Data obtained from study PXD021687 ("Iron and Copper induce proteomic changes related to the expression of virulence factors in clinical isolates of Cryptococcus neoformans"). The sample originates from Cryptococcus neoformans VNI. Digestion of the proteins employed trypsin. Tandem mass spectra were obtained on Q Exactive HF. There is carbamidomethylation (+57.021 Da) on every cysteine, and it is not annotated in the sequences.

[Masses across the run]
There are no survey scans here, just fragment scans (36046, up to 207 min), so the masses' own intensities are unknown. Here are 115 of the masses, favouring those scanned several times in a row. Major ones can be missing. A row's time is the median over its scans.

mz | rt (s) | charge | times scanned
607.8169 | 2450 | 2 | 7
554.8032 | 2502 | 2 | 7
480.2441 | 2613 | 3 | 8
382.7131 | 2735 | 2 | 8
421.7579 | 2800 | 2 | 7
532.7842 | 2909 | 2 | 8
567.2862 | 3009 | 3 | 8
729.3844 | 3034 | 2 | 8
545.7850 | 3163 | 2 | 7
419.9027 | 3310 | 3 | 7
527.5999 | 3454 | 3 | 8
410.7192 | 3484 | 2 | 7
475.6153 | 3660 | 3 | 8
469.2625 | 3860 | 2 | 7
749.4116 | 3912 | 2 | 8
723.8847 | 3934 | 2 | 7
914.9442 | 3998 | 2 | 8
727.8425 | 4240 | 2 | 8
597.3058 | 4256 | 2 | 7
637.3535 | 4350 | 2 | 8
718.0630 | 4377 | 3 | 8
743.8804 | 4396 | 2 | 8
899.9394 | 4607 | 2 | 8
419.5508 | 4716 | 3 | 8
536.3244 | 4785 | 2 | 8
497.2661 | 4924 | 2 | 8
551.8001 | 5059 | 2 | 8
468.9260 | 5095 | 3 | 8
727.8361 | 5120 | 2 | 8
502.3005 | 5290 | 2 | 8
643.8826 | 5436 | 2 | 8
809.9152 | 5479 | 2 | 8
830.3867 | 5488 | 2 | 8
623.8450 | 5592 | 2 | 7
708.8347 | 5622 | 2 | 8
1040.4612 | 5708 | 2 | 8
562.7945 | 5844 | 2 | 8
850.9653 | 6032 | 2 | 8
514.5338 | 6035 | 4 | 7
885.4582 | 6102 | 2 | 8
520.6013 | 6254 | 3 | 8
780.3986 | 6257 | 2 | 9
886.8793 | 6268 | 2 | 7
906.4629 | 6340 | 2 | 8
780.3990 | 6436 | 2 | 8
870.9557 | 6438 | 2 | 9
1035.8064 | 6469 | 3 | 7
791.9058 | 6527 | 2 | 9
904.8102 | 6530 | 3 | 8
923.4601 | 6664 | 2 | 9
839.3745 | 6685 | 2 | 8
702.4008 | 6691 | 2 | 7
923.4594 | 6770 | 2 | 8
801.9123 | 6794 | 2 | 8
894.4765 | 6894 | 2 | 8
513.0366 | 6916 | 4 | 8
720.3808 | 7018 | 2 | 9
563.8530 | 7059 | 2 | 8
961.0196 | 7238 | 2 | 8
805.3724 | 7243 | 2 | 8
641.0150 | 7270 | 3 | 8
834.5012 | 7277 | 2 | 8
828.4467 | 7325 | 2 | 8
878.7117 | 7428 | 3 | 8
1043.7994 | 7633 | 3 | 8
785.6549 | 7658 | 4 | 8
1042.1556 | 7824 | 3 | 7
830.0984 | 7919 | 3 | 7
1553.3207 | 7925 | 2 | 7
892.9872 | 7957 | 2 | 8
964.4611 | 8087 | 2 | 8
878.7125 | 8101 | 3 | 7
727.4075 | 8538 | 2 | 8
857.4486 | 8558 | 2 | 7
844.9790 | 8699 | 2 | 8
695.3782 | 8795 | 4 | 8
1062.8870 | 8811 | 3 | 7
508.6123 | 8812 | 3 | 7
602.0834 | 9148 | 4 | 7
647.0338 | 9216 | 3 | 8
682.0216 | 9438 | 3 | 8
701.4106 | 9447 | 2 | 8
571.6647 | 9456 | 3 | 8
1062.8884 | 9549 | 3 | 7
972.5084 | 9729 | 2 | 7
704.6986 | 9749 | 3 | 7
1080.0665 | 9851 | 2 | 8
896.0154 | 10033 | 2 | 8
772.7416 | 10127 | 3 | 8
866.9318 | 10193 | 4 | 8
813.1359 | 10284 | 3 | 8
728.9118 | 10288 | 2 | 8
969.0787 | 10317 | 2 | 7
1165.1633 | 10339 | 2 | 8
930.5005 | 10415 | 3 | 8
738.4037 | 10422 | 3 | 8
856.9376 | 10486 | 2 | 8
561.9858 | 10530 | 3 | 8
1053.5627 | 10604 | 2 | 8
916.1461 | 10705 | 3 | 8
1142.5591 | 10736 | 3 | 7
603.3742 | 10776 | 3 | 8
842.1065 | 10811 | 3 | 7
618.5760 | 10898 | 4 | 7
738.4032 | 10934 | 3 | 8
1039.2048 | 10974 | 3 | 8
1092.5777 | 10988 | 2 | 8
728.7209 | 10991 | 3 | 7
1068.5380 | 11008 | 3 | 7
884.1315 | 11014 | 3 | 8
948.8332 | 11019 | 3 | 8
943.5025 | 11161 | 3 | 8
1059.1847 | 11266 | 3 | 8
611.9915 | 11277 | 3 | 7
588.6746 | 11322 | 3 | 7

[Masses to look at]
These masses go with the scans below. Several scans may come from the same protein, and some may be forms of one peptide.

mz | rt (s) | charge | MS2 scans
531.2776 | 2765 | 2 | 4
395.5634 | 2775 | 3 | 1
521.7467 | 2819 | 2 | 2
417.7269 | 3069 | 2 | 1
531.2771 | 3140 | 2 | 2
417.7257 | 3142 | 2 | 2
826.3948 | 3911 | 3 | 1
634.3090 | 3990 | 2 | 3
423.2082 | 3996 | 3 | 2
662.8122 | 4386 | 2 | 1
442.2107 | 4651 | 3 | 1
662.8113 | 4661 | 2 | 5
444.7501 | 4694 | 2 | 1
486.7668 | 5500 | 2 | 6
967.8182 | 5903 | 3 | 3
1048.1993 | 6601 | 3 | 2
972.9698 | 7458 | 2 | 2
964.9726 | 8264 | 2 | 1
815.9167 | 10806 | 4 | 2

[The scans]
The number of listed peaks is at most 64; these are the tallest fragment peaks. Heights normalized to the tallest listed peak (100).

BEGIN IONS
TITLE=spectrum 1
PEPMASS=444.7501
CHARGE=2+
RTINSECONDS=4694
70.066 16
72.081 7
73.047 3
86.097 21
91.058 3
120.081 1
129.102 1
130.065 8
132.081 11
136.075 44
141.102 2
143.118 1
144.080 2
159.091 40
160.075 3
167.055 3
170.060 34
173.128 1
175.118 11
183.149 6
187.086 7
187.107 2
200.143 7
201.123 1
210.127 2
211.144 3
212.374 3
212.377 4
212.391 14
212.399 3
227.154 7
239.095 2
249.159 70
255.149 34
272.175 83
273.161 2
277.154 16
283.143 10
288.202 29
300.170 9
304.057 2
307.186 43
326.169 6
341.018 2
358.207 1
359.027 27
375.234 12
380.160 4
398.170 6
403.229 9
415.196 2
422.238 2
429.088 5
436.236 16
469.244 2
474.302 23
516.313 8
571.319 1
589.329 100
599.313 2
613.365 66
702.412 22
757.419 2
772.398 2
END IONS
Suggested sequence: WIDVSLR, probability 0.99
Explained peaks: {"72.081": "immonium V", "86.097": "immonium L/I", "159.091": "immonium W", "173.128": "int SL-CO", "175.118": "y1", "187.107": "int VS", "201.123": "int SL", "272.175": "a2", "288.202": "y2", "300.170": "b2", "358.207": "y3-NH3", "375.234": "y3", "415.196": "b3", "436.236": "precursor-NH3++", "474.302": "y4", "571.319": "y5-H2O", "589.329": "y5", "702.412": "y6"}

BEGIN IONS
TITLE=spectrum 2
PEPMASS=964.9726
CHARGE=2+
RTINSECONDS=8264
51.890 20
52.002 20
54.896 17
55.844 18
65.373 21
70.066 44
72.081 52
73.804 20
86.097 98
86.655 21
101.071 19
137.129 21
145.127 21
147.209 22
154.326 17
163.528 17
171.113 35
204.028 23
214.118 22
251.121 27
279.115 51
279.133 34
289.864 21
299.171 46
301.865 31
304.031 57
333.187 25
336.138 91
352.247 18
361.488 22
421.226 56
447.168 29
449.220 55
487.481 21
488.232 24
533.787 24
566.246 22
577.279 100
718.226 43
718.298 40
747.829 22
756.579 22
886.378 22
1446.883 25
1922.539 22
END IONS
Suggested sequence: MFGLQPMPFDGVLYASR, probability 0.90
Explained peaks: {"70.066": "immonium P", "72.081": "immonium V", "86.097": "immonium L/I", "101.071": "immonium Q", "251.121": "a2", "279.115": "b2", "299.171": "int GLQ", "333.187": "y3", "336.138": "b3", "421.226": "a4", "449.220": "b4", "577.279": "b5"}

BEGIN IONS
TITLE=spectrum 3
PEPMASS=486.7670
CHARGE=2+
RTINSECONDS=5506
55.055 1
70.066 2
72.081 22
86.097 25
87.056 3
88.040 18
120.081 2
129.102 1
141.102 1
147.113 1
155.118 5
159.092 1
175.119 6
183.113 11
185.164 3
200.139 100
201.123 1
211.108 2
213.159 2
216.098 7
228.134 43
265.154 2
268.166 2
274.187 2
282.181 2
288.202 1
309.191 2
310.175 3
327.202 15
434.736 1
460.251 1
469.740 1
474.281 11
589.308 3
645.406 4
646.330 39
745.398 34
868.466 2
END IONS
Suggested sequence: NLVGDWLR, probability 0.99
Explained peaks: {"72.081": "immonium V", "86.097": "immonium L/I", "87.056": "a1", "88.040": "immonium D", "159.092": "immonium W", "175.119": "y1", "185.164": "int LV-CO", "200.139": "a2", "211.108": "b2-NH3", "213.159": "int LV", "228.134": "b2", "288.202": "y2", "309.191": "b3-H2O", "310.175": "b3-NH3", "327.202": "b3", "474.281": "y3", "589.308": "y4", "646.330": "y5", "745.398": "y6"}

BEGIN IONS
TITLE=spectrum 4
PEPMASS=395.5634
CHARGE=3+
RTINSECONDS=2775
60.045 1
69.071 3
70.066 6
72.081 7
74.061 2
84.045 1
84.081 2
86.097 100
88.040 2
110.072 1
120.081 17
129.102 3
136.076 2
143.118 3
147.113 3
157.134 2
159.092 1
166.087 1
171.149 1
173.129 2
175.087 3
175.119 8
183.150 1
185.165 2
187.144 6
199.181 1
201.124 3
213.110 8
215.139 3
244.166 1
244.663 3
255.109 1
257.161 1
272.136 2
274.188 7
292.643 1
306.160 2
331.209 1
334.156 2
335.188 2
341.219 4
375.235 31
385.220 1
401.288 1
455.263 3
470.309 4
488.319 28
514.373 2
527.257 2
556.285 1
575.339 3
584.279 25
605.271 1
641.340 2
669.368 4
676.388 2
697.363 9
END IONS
Suggested sequence: DRPTGGILTVR, probability 0.99
Explained peaks: {"70.066": "immonium P", "72.081": "immonium V", "74.061": "immonium T", "86.097": "immonium L/I", "88.040": "a1", "173.129": "int TV-CO", "175.119": "y1", "187.144": "int LT-CO", "201.124": "int TV", "215.139": "int LT", "244.663": "y4++", "255.109": "b2-NH3", "257.161": "y2-NH3", "272.136": "b2", "274.188": "y2", "292.643": "b6++", "341.219": "int GGIL", "375.235": "y3", "470.309": "y4-H2O", "488.319": "y4", "527.257": "b5", "556.285": "a6", "584.279": "b6", "669.368": "a7", "697.363": "b7"}

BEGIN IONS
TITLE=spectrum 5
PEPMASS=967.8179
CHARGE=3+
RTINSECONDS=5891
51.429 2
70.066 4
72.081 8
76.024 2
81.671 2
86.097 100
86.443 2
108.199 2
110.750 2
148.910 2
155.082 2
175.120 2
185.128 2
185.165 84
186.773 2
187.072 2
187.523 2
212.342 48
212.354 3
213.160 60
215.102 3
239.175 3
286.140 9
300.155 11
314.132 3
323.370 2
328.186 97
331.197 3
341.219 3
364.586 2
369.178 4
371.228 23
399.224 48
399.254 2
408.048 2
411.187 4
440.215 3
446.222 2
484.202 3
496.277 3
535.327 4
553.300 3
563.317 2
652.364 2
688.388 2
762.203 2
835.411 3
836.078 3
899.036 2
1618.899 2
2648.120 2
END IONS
Suggested sequence: IVDAPGVDDAQWEGTYDRPTGGILTVR, probability 0.90
Explained peaks: {"70.066": "immonium P", "72.081": "immonium V", "86.097": "immonium L/I", "155.082": "int PG", "175.120": "y1", "185.165": "a2", "187.072": "int DA", "213.160": "b2", "215.102": "int VD", "286.140": "int VDA", "328.186": "b3", "341.219": "int GGIL", "369.178": "int PGVD", "371.228": "a4", "399.224": "b4", "484.202": "int PGVDD", "496.277": "b5", "535.327": "y10++", "553.300": "b6", "652.364": "b7"}

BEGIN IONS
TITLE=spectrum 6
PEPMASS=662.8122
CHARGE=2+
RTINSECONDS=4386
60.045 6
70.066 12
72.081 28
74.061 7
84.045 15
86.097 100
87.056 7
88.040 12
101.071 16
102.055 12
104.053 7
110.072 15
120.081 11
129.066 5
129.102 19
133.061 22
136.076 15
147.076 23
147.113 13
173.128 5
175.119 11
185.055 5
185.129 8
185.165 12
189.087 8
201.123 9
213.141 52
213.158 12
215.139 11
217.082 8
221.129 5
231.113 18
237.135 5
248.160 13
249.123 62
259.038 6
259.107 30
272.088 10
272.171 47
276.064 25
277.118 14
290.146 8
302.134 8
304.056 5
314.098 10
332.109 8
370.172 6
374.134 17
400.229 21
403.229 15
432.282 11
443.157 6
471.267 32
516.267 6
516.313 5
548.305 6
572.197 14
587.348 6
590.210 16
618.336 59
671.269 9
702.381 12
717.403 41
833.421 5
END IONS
Suggested sequence: EFDDTVFAQPR, probability 0.99
Explained peaks: {"70.066": "immonium P", "72.081": "immonium V", "74.061": "immonium T", "84.045": "immonium E-H2O", "88.040": "immonium D", "101.071": "immonium Q", "102.055": "a1", "120.081": "immonium F", "175.119": "y1", "249.123": "a2", "259.107": "b2-H2O", "272.171": "y2", "277.118": "b2", "314.098": "int DDT-H2O", "332.109": "int DDT", "374.134": "b3-H2O", "400.229": "y3", "471.267": "y4", "590.210": "b5-H2O", "618.336": "y5", "717.403": "y6"}

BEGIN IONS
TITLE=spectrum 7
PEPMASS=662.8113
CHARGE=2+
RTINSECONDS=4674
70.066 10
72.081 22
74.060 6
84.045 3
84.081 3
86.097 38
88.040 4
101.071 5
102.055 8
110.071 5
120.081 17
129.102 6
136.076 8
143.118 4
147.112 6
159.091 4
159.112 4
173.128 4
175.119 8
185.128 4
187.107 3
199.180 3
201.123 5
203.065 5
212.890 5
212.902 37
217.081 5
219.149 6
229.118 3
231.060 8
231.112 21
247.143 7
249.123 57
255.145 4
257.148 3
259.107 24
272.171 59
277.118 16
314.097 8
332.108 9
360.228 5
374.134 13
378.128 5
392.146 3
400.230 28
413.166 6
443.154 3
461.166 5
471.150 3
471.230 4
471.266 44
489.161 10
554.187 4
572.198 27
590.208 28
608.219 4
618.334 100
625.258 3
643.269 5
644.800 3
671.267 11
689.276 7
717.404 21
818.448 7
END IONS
Same precursor as scan 6, but 5 min later. The peaks in common include scan 6's b2, y1, y2, y3, y4, y5 and y6.
Suggested sequence: EFDDTVFAQPR, probability 0.99
Explained peaks: {"70.066": "immonium P", "72.081": "immonium V", "74.060": "immonium T", "84.045": "immonium E-H2O", "88.040": "immonium D", "101.071": "immonium Q", "102.055": "a1", "120.081": "immonium F", "173.128": "int TV-CO", "175.119": "y1", "201.123": "int TV", "203.065": "int DD-CO", "217.081": "int DT", "219.149": "int VF-CO", "231.060": "int DD", "247.143": "int VF", "249.123": "a2", "255.145": "y2-NH3", "259.107": "b2-H2O", "272.171": "y2", "277.118": "b2", "314.097": "int DDT-H2O", "332.108": "int DDT", "374.134": "b3-H2O", "378.128": "int FDD", "392.146": "b3", "400.230": "y3", "471.266": "y4", "489.161": "b4-H2O", "590.208": "b5-H2O", "608.219": "b5", "618.334": "y5", "689.276": "b6-H2O", "717.404": "y6", "818.448": "y7"}

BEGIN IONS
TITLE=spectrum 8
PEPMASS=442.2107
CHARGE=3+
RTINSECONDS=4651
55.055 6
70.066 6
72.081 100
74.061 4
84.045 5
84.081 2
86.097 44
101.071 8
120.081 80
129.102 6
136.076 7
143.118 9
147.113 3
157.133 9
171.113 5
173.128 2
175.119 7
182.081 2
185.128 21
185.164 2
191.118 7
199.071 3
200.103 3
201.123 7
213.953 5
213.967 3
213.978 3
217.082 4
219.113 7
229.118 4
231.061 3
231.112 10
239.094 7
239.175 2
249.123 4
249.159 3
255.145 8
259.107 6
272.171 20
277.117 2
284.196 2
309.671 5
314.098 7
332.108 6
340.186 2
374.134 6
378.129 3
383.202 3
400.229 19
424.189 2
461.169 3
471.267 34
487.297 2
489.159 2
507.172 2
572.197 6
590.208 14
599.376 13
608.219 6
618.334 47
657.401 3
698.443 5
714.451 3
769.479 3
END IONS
Same neutral mass as scan 6, at another charge, but 4 min later. Shared peaks include scan 6's b2, y1, y2, y3, y4 and y5.
Suggested sequence: EFDDTVFAQPR, probability 0.99
Explained peaks: {"70.066": "immonium P", "72.081": "immonium V", "74.061": "immonium T", "84.045": "immonium E-H2O", "101.071": "immonium Q", "120.081": "immonium F", "173.128": "int TV-CO", "175.119": "y1", "191.118": "int FA-CO", "199.071": "int DT-H2O", "200.103": "int AQ", "201.123": "int TV", "217.082": "int DT", "219.113": "int FA", "231.061": "int DD", "249.123": "a2", "255.145": "y2-NH3", "259.107": "b2-H2O", "272.171": "y2", "277.117": "b2", "309.671": "y5++", "314.098": "int DDT-H2O", "332.108": "int DDT", "374.134": "b3-H2O", "378.129": "int FDD", "383.202": "y3-NH3", "400.229": "y3", "471.267": "y4", "489.159": "b4-H2O", "507.172": "b4", "590.208": "b5-H2O", "608.219": "b5", "618.334": "y5"}

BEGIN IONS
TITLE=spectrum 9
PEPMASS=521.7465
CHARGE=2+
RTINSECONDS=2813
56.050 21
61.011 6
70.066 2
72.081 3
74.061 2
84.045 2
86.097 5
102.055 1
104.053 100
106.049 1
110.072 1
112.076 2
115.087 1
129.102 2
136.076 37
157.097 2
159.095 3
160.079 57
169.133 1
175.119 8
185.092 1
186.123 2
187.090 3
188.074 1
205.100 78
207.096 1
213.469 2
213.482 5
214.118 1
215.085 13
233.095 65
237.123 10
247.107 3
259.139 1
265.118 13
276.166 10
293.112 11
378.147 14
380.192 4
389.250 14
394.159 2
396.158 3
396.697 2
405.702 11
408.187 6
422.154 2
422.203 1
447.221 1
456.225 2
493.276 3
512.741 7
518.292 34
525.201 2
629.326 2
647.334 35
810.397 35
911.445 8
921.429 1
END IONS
Suggested sequence: MTYEEITR, probability 0.99
Explained peaks: {"74.061": "immonium T", "84.045": "immonium E-H2O", "86.097": "immonium L/I", "102.055": "immonium E", "104.053": "immonium M", "136.076": "immonium Y", "175.119": "y1", "205.100": "a2", "215.085": "b2-H2O", "233.095": "b2", "237.123": "int TY-CO", "247.107": "int TY-H2O", "259.139": "y2-NH3", "265.118": "int TY", "276.166": "y2", "293.112": "int YE", "378.147": "b3-H2O", "389.250": "y3", "394.159": "int TYE", "396.158": "b3", "396.697": "y6-H2O++", "405.702": "y6++", "422.154": "int YEE", "447.221": "y7-H2O++", "456.225": "y7++", "512.741": "precursor-H2O++", "518.292": "y4", "525.201": "b4", "629.326": "y5-H2O", "647.334": "y5", "810.397": "y6", "911.445": "y7"}

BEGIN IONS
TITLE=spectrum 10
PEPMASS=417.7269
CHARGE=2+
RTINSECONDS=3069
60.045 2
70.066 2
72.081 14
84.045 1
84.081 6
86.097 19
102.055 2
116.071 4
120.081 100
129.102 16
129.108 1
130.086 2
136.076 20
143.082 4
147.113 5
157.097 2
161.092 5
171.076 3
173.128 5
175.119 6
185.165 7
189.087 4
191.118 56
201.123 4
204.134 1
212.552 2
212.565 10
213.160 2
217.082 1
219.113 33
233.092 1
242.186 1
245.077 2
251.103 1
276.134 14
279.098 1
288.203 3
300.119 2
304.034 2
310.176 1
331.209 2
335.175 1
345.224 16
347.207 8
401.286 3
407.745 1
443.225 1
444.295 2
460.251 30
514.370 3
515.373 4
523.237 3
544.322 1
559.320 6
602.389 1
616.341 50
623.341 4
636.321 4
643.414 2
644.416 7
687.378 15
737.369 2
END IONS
Suggested sequence: FAGVDGIR, probability 0.99
Explained peaks: {"72.081": "immonium V", "86.097": "immonium L/I", "120.081": "immonium F", "129.102": "int GV-CO", "157.097": "int GV", "175.119": "y1", "191.118": "a2", "219.113": "b2", "276.134": "b3", "288.203": "y2", "345.224": "y3", "443.225": "y4-NH3", "460.251": "y4", "559.320": "y5", "616.341": "y6", "687.378": "y7"}

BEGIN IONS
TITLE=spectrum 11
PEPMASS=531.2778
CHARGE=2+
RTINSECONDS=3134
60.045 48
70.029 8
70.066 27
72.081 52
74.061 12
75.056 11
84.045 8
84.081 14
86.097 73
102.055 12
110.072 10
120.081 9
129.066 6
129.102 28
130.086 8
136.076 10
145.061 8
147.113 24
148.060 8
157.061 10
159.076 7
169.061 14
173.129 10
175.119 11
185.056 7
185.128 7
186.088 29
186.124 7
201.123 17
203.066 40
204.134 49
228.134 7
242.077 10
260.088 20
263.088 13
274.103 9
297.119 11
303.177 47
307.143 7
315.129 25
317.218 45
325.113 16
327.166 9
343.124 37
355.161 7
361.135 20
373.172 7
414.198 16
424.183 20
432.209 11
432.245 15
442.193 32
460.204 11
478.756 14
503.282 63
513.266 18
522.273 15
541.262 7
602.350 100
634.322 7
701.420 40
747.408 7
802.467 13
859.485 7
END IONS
Suggested sequence: SDGTVVADIGK, probability 0.99
Explained peaks: {"60.045": "a1", "72.081": "immonium V", "74.061": "immonium T", "84.081": "immonium K-NH3", "86.097": "immonium L/I", "129.102": "y1-H2O", "130.086": "y1-NH3", "147.113": "y1", "159.076": "int GT", "173.129": "int TV-CO", "185.056": "b2-H2O", "186.124": "y2-H2O", "201.123": "int TV", "203.066": "b2", "204.134": "y2", "242.077": "b3-H2O", "260.088": "b3", "274.103": "int DGT", "317.218": "y3", "343.124": "b4-H2O", "361.135": "b4", "373.172": "int DGTV", "432.209": "a5", "432.245": "y4", "442.193": "b5-H2O", "460.204": "b5", "478.756": "y10-H2O++", "503.282": "y5", "522.273": "precursor-H2O++", "541.262": "b6-H2O", "602.350": "y6", "701.420": "y7", "802.467": "y8", "859.485": "y9"}

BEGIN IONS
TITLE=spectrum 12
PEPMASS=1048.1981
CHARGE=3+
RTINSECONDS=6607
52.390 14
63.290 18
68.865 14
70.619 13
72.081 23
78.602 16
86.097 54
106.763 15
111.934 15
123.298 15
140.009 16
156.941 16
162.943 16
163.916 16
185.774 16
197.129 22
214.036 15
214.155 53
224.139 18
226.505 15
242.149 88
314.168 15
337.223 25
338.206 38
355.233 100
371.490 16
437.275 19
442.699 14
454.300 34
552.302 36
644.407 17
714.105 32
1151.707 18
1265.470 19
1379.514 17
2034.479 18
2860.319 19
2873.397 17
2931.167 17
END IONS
Suggested sequence: QLIVDAPGVDDAQWEGTYDRPTGGILTVR, probability 0.60
Explained peaks: {"72.081": "immonium V", "86.097": "immonium L/I", "214.155": "a2", "224.139": "b2-H2O", "242.149": "b2", "337.223": "b3-H2O", "338.206": "b3-NH3", "355.233": "b3", "437.275": "b4-NH3", "454.300": "b4", "552.302": "b5-NH3"}

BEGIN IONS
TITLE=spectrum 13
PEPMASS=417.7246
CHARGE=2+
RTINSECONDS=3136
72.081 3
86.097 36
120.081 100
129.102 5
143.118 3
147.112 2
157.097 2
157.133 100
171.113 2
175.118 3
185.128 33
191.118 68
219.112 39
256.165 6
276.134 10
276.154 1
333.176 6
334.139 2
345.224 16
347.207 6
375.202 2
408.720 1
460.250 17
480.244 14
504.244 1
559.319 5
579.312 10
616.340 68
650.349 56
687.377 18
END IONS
Same precursor as scan 10. Shared peaks include scan 10's b2, b3, y1, y3, y4, y5, y6 and y7.
Suggested sequence: FAGVDGIR, probability 0.90
Explained peaks: {"72.081": "immonium V", "86.097": "immonium L/I", "120.081": "immonium F", "129.102": "int GV-CO", "143.118": "int GI-CO", "157.097": "int GV", "171.113": "int GI", "175.118": "y1", "191.118": "a2", "219.112": "b2", "276.134": "b3", "345.224": "y3", "347.207": "a4", "375.202": "b4", "408.720": "precursor-H2O++", "460.250": "y4", "559.319": "y5", "616.340": "y6", "687.377": "y7"}
Likely co-fragmented peptide: AIAVFGEK [z=2] - y1 147.112, b2 185.128, b3 256.165, y2 276.154, y3 333.176, y4 480.244, y5 579.312, y6 650.349

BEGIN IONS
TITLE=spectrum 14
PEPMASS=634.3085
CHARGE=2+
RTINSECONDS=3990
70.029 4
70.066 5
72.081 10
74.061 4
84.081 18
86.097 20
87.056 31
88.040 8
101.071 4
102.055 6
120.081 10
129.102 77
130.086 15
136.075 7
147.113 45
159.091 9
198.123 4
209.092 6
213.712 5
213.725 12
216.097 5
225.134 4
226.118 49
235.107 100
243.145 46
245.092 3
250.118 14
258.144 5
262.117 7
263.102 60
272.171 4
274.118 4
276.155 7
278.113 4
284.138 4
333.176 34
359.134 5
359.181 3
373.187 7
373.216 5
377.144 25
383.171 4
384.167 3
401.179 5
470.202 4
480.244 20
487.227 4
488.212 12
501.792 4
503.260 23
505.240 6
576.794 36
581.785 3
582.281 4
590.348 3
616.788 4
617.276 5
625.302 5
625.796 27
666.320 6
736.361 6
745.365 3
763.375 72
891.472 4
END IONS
Suggested sequence: DFNKPWFGEK, probability 0.99
Explained peaks: {"70.066": "immonium P", "84.081": "immonium K-NH3", "87.056": "immonium N", "88.040": "a1", "102.055": "immonium E", "120.081": "immonium F", "129.102": "y1-H2O", "130.086": "y1-NH3", "147.113": "y1", "159.091": "immonium W", "235.107": "a2", "243.145": "int NK", "245.092": "b2-H2O", "258.144": "y2-H2O", "262.117": "int FN", "263.102": "b2", "276.155": "y2", "284.138": "int PW", "333.176": "y3", "359.134": "b3-H2O", "373.187": "y6-H2O++", "377.144": "b3", "480.244": "y4", "487.227": "b4-H2O", "488.212": "b4-NH3", "503.260": "y8++", "505.240": "b4", "576.794": "y9++", "625.302": "precursor-H2O++", "625.796": "precursor-NH3++", "666.320": "y5", "745.365": "y6-H2O", "763.375": "y6", "891.472": "y7"}

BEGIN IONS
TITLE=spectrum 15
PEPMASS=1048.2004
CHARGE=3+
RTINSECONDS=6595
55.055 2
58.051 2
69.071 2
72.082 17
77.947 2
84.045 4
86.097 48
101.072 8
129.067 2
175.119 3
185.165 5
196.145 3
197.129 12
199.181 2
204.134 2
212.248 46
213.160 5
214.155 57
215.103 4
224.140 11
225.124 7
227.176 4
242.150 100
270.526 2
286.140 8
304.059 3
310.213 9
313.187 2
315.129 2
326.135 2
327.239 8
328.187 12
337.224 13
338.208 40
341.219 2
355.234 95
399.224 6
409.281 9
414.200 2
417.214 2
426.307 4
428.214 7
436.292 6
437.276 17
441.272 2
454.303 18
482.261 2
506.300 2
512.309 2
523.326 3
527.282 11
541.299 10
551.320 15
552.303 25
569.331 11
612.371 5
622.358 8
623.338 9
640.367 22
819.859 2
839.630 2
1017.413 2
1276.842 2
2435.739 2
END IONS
Compared with scan 5, this peptide measures about 241.15 Da heavier. The peaks in common include that scan's y1. Shifted by that mass: scan 5's b2 to 454.303 (b4 here), b3 to 569.331 (b5 here), b4 to 640.367 (b6 here).
Suggested sequence: QLIVDAPGVDDAQWEGTYDRPTGGILTVR, probability 0.60
Explained peaks: {"72.082": "immonium V", "84.045": "immonium E-H2O", "86.097": "immonium L/I", "101.072": "a1", "175.119": "y1", "185.165": "int IV-CO", "199.181": "int LI-CO", "213.160": "int IV", "214.155": "a2", "215.103": "int VD", "224.140": "b2-H2O", "225.124": "b2-NH3", "227.176": "int LI", "242.150": "b2", "286.140": "int VDA", "315.129": "int DAQ", "327.239": "a3", "328.187": "int IVD", "337.224": "b3-H2O", "338.208": "b3-NH3", "341.219": "int GGIL", "355.234": "b3", "399.224": "int IVDA", "426.307": "a4", "436.292": "b4-H2O", "437.276": "b4-NH3", "441.272": "int LIVD", "454.303": "b4", "551.320": "b5-H2O", "552.303": "b5-NH3", "569.331": "b5", "612.371": "a6", "622.358": "b6-H2O", "623.338": "b6-NH3", "640.367": "b6"}

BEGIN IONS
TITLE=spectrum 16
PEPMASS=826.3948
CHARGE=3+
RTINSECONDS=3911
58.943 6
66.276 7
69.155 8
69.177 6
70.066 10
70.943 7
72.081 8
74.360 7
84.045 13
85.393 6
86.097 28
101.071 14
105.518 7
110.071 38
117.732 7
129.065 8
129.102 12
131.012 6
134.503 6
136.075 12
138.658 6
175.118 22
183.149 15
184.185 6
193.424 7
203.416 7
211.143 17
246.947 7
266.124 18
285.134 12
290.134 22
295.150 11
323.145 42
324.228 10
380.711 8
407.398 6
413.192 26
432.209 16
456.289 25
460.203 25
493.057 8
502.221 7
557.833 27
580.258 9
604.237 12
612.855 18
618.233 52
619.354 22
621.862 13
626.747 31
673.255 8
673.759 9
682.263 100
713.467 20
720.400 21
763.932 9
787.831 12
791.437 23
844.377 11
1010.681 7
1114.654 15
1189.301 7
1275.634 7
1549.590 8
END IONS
Suggested sequence: AGGHHSCEDFHQPIIATYPAIR, probability 0.99
Explained peaks: {"70.066": "immonium P", "84.045": "immonium E-H2O", "86.097": "immonium L/I", "101.071": "a2", "110.071": "immonium H", "129.065": "b2", "136.075": "immonium Y", "175.118": "y1", "183.149": "int PI-CO", "211.143": "int PI", "266.124": "int HQ", "285.134": "int FH", "295.150": "a4", "323.145": "b4", "324.228": "int PII", "413.192": "int FHQ", "432.209": "a5", "456.289": "y4", "460.203": "b5", "557.833": "y10++", "612.855": "y11-H2O++", "618.233": "b11++", "619.354": "y5", "621.862": "y11++", "673.255": "b12-H2O++", "673.759": "b12-H2O++ M+1", "682.263": "b12++", "720.400": "y6", "763.932": "y13++", "791.437": "y7", "1114.654": "y10"}

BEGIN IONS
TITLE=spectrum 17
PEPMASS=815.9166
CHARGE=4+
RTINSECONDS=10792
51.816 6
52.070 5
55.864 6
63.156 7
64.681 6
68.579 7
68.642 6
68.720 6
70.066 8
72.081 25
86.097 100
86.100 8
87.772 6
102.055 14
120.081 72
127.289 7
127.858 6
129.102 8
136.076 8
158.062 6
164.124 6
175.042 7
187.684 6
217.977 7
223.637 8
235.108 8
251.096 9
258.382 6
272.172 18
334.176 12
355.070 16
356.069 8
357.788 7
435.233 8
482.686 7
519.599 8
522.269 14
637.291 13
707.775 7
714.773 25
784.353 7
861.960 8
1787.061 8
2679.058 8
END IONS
Suggested sequence: TKESLLQSFSDLDKPLPTIESFFDSYPR, probability 0.60
Explained peaks: {"70.066": "immonium P", "86.097": "immonium L/I", "102.055": "immonium E", "120.081": "immonium F", "136.076": "immonium Y", "235.108": "int SF", "272.172": "y2", "435.233": "y3", "522.269": "y4", "637.291": "y5", "784.353": "y6"}

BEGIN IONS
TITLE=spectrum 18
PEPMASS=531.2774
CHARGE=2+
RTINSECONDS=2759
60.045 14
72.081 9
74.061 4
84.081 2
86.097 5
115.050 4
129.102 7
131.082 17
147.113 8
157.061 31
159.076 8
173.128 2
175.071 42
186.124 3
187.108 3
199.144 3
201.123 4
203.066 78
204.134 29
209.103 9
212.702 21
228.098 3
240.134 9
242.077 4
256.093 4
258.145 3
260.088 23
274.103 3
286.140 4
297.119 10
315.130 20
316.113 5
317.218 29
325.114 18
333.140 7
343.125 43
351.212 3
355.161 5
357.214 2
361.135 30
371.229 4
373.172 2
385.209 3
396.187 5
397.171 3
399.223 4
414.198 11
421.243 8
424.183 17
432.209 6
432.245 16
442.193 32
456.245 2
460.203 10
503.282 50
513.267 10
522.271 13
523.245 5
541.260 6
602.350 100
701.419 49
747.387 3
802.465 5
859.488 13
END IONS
The same precursor as scan 11, but 6 min earlier. Shared peaks include that scan's y2, y3, y4, y5, y6, y7, y8 and y9.
Suggested sequence: SDGTVVADIGK, probability 0.99
Explained peaks: {"60.045": "a1", "72.081": "immonium V", "74.061": "immonium T", "84.081": "immonium K-NH3", "86.097": "immonium L/I", "129.102": "y1-H2O", "131.082": "int GT-CO", "147.113": "y1", "159.076": "int GT", "173.128": "int TV-CO", "175.071": "a2", "186.124": "y2-H2O", "187.108": "y2-NH3", "199.144": "int VV", "201.123": "int TV", "203.066": "b2", "204.134": "y2", "240.134": "int GTV-H2O", "242.077": "b3-H2O", "256.093": "int DGT-H2O", "258.145": "int GTV", "260.088": "b3", "274.103": "int DGT", "286.140": "int VAD", "317.218": "y3", "333.140": "a4", "343.125": "b4-H2O", "351.212": "y7++", "357.214": "int GTVV", "361.135": "b4", "371.229": "int TVVA", "373.172": "int DGTV", "385.209": "int VVAD", "399.223": "int VADI", "421.243": "y9-H2O++", "432.209": "a5", "432.245": "y4", "442.193": "b5-H2O", "460.203": "b5", "503.282": "y5", "522.271": "precursor-H2O++", "541.260": "b6-H2O", "602.350": "y6", "701.419": "y7", "802.465": "y8", "859.488": "y9"}

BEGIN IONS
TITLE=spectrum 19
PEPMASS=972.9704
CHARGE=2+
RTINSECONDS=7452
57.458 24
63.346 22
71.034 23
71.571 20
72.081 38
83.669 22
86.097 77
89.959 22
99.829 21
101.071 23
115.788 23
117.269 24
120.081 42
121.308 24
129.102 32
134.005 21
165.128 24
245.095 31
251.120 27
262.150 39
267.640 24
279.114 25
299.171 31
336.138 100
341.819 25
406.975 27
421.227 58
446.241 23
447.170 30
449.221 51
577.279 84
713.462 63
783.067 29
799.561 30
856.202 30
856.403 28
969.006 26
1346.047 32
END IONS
Relative to scan 2, this peptide measures about 16.00 Da heavier. The peaks in common include that scan's b2, b3, b4 and b5.
Suggested sequence: MFGLQPM[Oxidation]PFDGVLYASR, probability 0.90
Explained peaks: {"72.081": "immonium V", "86.097": "immonium L/I", "101.071": "immonium Q", "120.081": "immonium F", "251.120": "a2", "262.150": "y2", "279.114": "b2", "299.171": "int GLQ", "336.138": "b3", "421.227": "a4", "446.241": "int FGLQ", "449.221": "b4", "577.279": "b5"}

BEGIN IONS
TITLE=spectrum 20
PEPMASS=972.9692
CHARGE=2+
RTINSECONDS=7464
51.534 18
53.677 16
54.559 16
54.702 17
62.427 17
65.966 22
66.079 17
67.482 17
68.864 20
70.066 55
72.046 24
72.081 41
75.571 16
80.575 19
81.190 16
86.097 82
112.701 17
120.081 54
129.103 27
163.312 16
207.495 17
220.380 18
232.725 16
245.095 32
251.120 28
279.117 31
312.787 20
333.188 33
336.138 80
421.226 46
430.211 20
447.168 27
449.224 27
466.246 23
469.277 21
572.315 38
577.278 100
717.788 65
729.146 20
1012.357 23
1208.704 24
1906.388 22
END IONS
Same precursor as scan 19 and at about the same time. Recurring here: that scan's b2, b3, b4 and b5.
Suggested sequence: MFGLQPM[Oxidation]PFDGVLYASR, probability 0.90
Explained peaks: {"70.066": "immonium P", "72.081": "immonium V", "86.097": "immonium L/I", "120.081": "immonium F", "245.095": "int PM[Oxidation]", "251.120": "a2", "279.117": "b2", "333.188": "y3", "336.138": "b3", "421.226": "a4", "449.224": "b4", "577.278": "b5"}

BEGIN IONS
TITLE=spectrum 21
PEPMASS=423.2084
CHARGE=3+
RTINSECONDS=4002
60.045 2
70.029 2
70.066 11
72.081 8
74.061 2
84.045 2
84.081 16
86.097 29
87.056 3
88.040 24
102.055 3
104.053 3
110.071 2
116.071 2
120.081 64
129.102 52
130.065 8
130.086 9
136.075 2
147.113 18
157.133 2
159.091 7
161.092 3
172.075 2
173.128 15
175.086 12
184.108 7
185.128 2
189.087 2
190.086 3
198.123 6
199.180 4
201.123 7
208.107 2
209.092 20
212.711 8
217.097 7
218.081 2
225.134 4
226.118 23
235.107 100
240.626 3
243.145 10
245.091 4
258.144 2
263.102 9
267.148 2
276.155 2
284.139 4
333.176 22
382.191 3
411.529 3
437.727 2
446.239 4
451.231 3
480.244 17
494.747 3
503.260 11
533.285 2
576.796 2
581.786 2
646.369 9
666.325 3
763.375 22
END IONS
The same neutral mass as scan 14, in a different charge state and at about the same time. The peaks in common include scan 14's y1, y2, y3, y4, y5, y6, y8++ and y9++.
Suggested sequence: DFNKPWFGEK, probability 0.99
Explained peaks: {"70.066": "immonium P", "74.061": "y1++", "84.045": "immonium E-H2O", "84.081": "immonium K-NH3", "87.056": "immonium N", "88.040": "a1", "102.055": "immonium E", "120.081": "immonium F", "129.102": "y1-H2O", "130.086": "y1-NH3", "147.113": "y1", "159.091": "immonium W", "235.107": "a2", "240.626": "y4++", "243.145": "int NK", "245.091": "b2-H2O", "258.144": "y2-H2O", "263.102": "b2", "276.155": "y2", "284.139": "int PW", "333.176": "y3", "382.191": "y6++", "437.727": "y7-NH3++", "446.239": "y7++", "480.244": "y4", "494.747": "y8-NH3++", "503.260": "y8++", "576.796": "y9++", "666.325": "y5", "763.375": "y6"}

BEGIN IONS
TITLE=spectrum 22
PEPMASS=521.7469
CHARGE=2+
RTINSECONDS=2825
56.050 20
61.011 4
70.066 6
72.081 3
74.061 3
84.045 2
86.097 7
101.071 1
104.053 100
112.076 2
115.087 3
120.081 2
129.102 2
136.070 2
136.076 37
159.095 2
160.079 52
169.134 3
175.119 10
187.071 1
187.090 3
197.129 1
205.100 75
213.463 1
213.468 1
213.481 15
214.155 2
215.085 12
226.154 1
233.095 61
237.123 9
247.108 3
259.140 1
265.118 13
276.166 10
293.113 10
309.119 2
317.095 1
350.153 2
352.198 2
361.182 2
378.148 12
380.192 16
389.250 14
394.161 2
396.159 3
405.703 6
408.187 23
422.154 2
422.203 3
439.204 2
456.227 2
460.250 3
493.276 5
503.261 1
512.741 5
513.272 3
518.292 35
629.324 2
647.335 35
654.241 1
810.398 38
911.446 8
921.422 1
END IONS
Same precursor as scan 9 and at about the same time. Shared peaks include that scan's y2, y3, y4, y5, y6, y6++, y7 and y7++.
Suggested sequence: MTYEEITR, probability 0.99
Explained peaks: {"74.061": "immonium T", "84.045": "immonium E-H2O", "86.097": "immonium L/I", "104.053": "immonium M", "136.076": "immonium Y", "175.119": "y1", "205.100": "a2", "215.085": "b2-H2O", "233.095": "b2", "237.123": "int TY-CO", "247.108": "int TY-H2O", "259.140": "y2-NH3", "265.118": "int TY", "276.166": "y2", "293.113": "int YE", "378.148": "b3-H2O", "389.250": "y3", "394.161": "int TYE", "396.159": "b3", "405.703": "y6++", "422.154": "int YEE", "456.227": "y7++", "512.741": "precursor-H2O++", "518.292": "y4", "629.324": "y5-H2O", "647.335": "y5", "654.241": "b5", "810.398": "y6", "911.446": "y7"}

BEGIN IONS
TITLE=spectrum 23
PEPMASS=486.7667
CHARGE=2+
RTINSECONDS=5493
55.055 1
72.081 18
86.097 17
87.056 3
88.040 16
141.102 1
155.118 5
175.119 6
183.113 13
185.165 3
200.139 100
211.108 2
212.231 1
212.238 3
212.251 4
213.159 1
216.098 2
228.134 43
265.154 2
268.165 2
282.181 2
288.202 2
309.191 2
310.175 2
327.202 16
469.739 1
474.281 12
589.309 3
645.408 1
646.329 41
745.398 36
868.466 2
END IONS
The same precursor as scan 3 and at about the same time. Recurring here: that scan's b2, b3, y1, y2, y3, y4, y5 and y6.
Suggested sequence: NLVGDWLR, probability 0.99
Explained peaks: {"72.081": "immonium V", "86.097": "immonium L/I", "87.056": "a1", "88.040": "immonium D", "175.119": "y1", "185.165": "int LV-CO", "200.139": "a2", "211.108": "b2-NH3", "213.159": "int LV", "228.134": "b2", "288.202": "y2", "309.191": "b3-H2O", "310.175": "b3-NH3", "327.202": "b3", "474.281": "y3", "589.309": "y4", "646.329": "y5", "745.398": "y6"}

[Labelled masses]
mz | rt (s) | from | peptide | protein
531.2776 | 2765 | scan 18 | SDGTVVADIGK | Fatty acid synthase subunit beta, fungi type (J9VVH4)
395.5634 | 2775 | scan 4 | DRPTGGILTVR | Fatty acid synthase subunit beta, fungi type (J9VVH4)
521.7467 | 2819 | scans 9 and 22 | MTYEEITR | Fatty acid synthase subunit beta, fungi type (J9VVH4)
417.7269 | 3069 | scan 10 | FAGVDGIR | Fatty acid synthase subunit beta, fungi type (J9VVH4)
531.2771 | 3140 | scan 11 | SDGTVVADIGK | Fatty acid synthase subunit beta, fungi type (J9VVH4)
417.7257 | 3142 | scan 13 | FAGVDGIR | Fatty acid synthase subunit beta, fungi type (J9VVH4)
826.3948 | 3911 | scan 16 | AGGHHSCEDFHQPIIATYPAIR | Fatty acid synthase subunit beta, fungi type (J9VVH4)
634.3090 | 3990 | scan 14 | DFNKPWFGEK | Fatty acid synthase subunit beta, fungi type (J9VVH4)
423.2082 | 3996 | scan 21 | DFNKPWFGEK | Fatty acid synthase subunit beta, fungi type (J9VVH4)
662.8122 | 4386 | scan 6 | EFDDTVFAQPR | Fatty acid synthase subunit beta, fungi type (J9VVH4)
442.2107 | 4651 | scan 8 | EFDDTVFAQPR | Fatty acid synthase subunit beta, fungi type (J9VVH4)
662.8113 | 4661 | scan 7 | EFDDTVFAQPR | Fatty acid synthase subunit beta, fungi type (J9VVH4)
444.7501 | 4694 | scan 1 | WIDVSLR | Fatty acid synthase subunit beta, fungi type (J9VVH4)
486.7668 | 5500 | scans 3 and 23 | NLVGDWLR | Fatty acid synthase subunit beta, fungi type (J9VVH4)
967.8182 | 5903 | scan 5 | IVDAPGVDDAQWEGTYDRPTGGILTVR | Fatty acid synthase subunit beta, fungi type (J9VVH4)
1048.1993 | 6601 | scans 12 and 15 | QLIVDAPGVDDAQWEGTYDRPTGGILTVR (uncertain) | Fatty acid synthase subunit beta, fungi type (J9VVH4), if the peptide is right
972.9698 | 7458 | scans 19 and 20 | MFGLQPM[Oxidation]PFDGVLYASR | Fatty acid synthase subunit beta, fungi type (J9VVH4)
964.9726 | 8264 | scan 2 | MFGLQPMPFDGVLYASR | Fatty acid synthase subunit beta, fungi type (J9VVH4)
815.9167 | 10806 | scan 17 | TKESLLQSFSDLDKPLPTIESFFDSYPR (uncertain) | Fatty acid synthase subunit beta, fungi type (J9VVH4), if the peptide is right

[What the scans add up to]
- Scans 1, 2, 3, 4, 5, 6, 7, 8, 9, 10, 11, 13, 14, 16, 18, 19, 20, 21, 22 and 23: 11 peptides of Fatty acid synthase subunit beta, fungi type (CNAG_02099, J9VVH4). These scans cover residues 746-767, 798-814, 831-857, 877-887, 908-936, 950-964 and 970-977 of its 2514 residues. Scans 12, 15 and 17 may belong here too.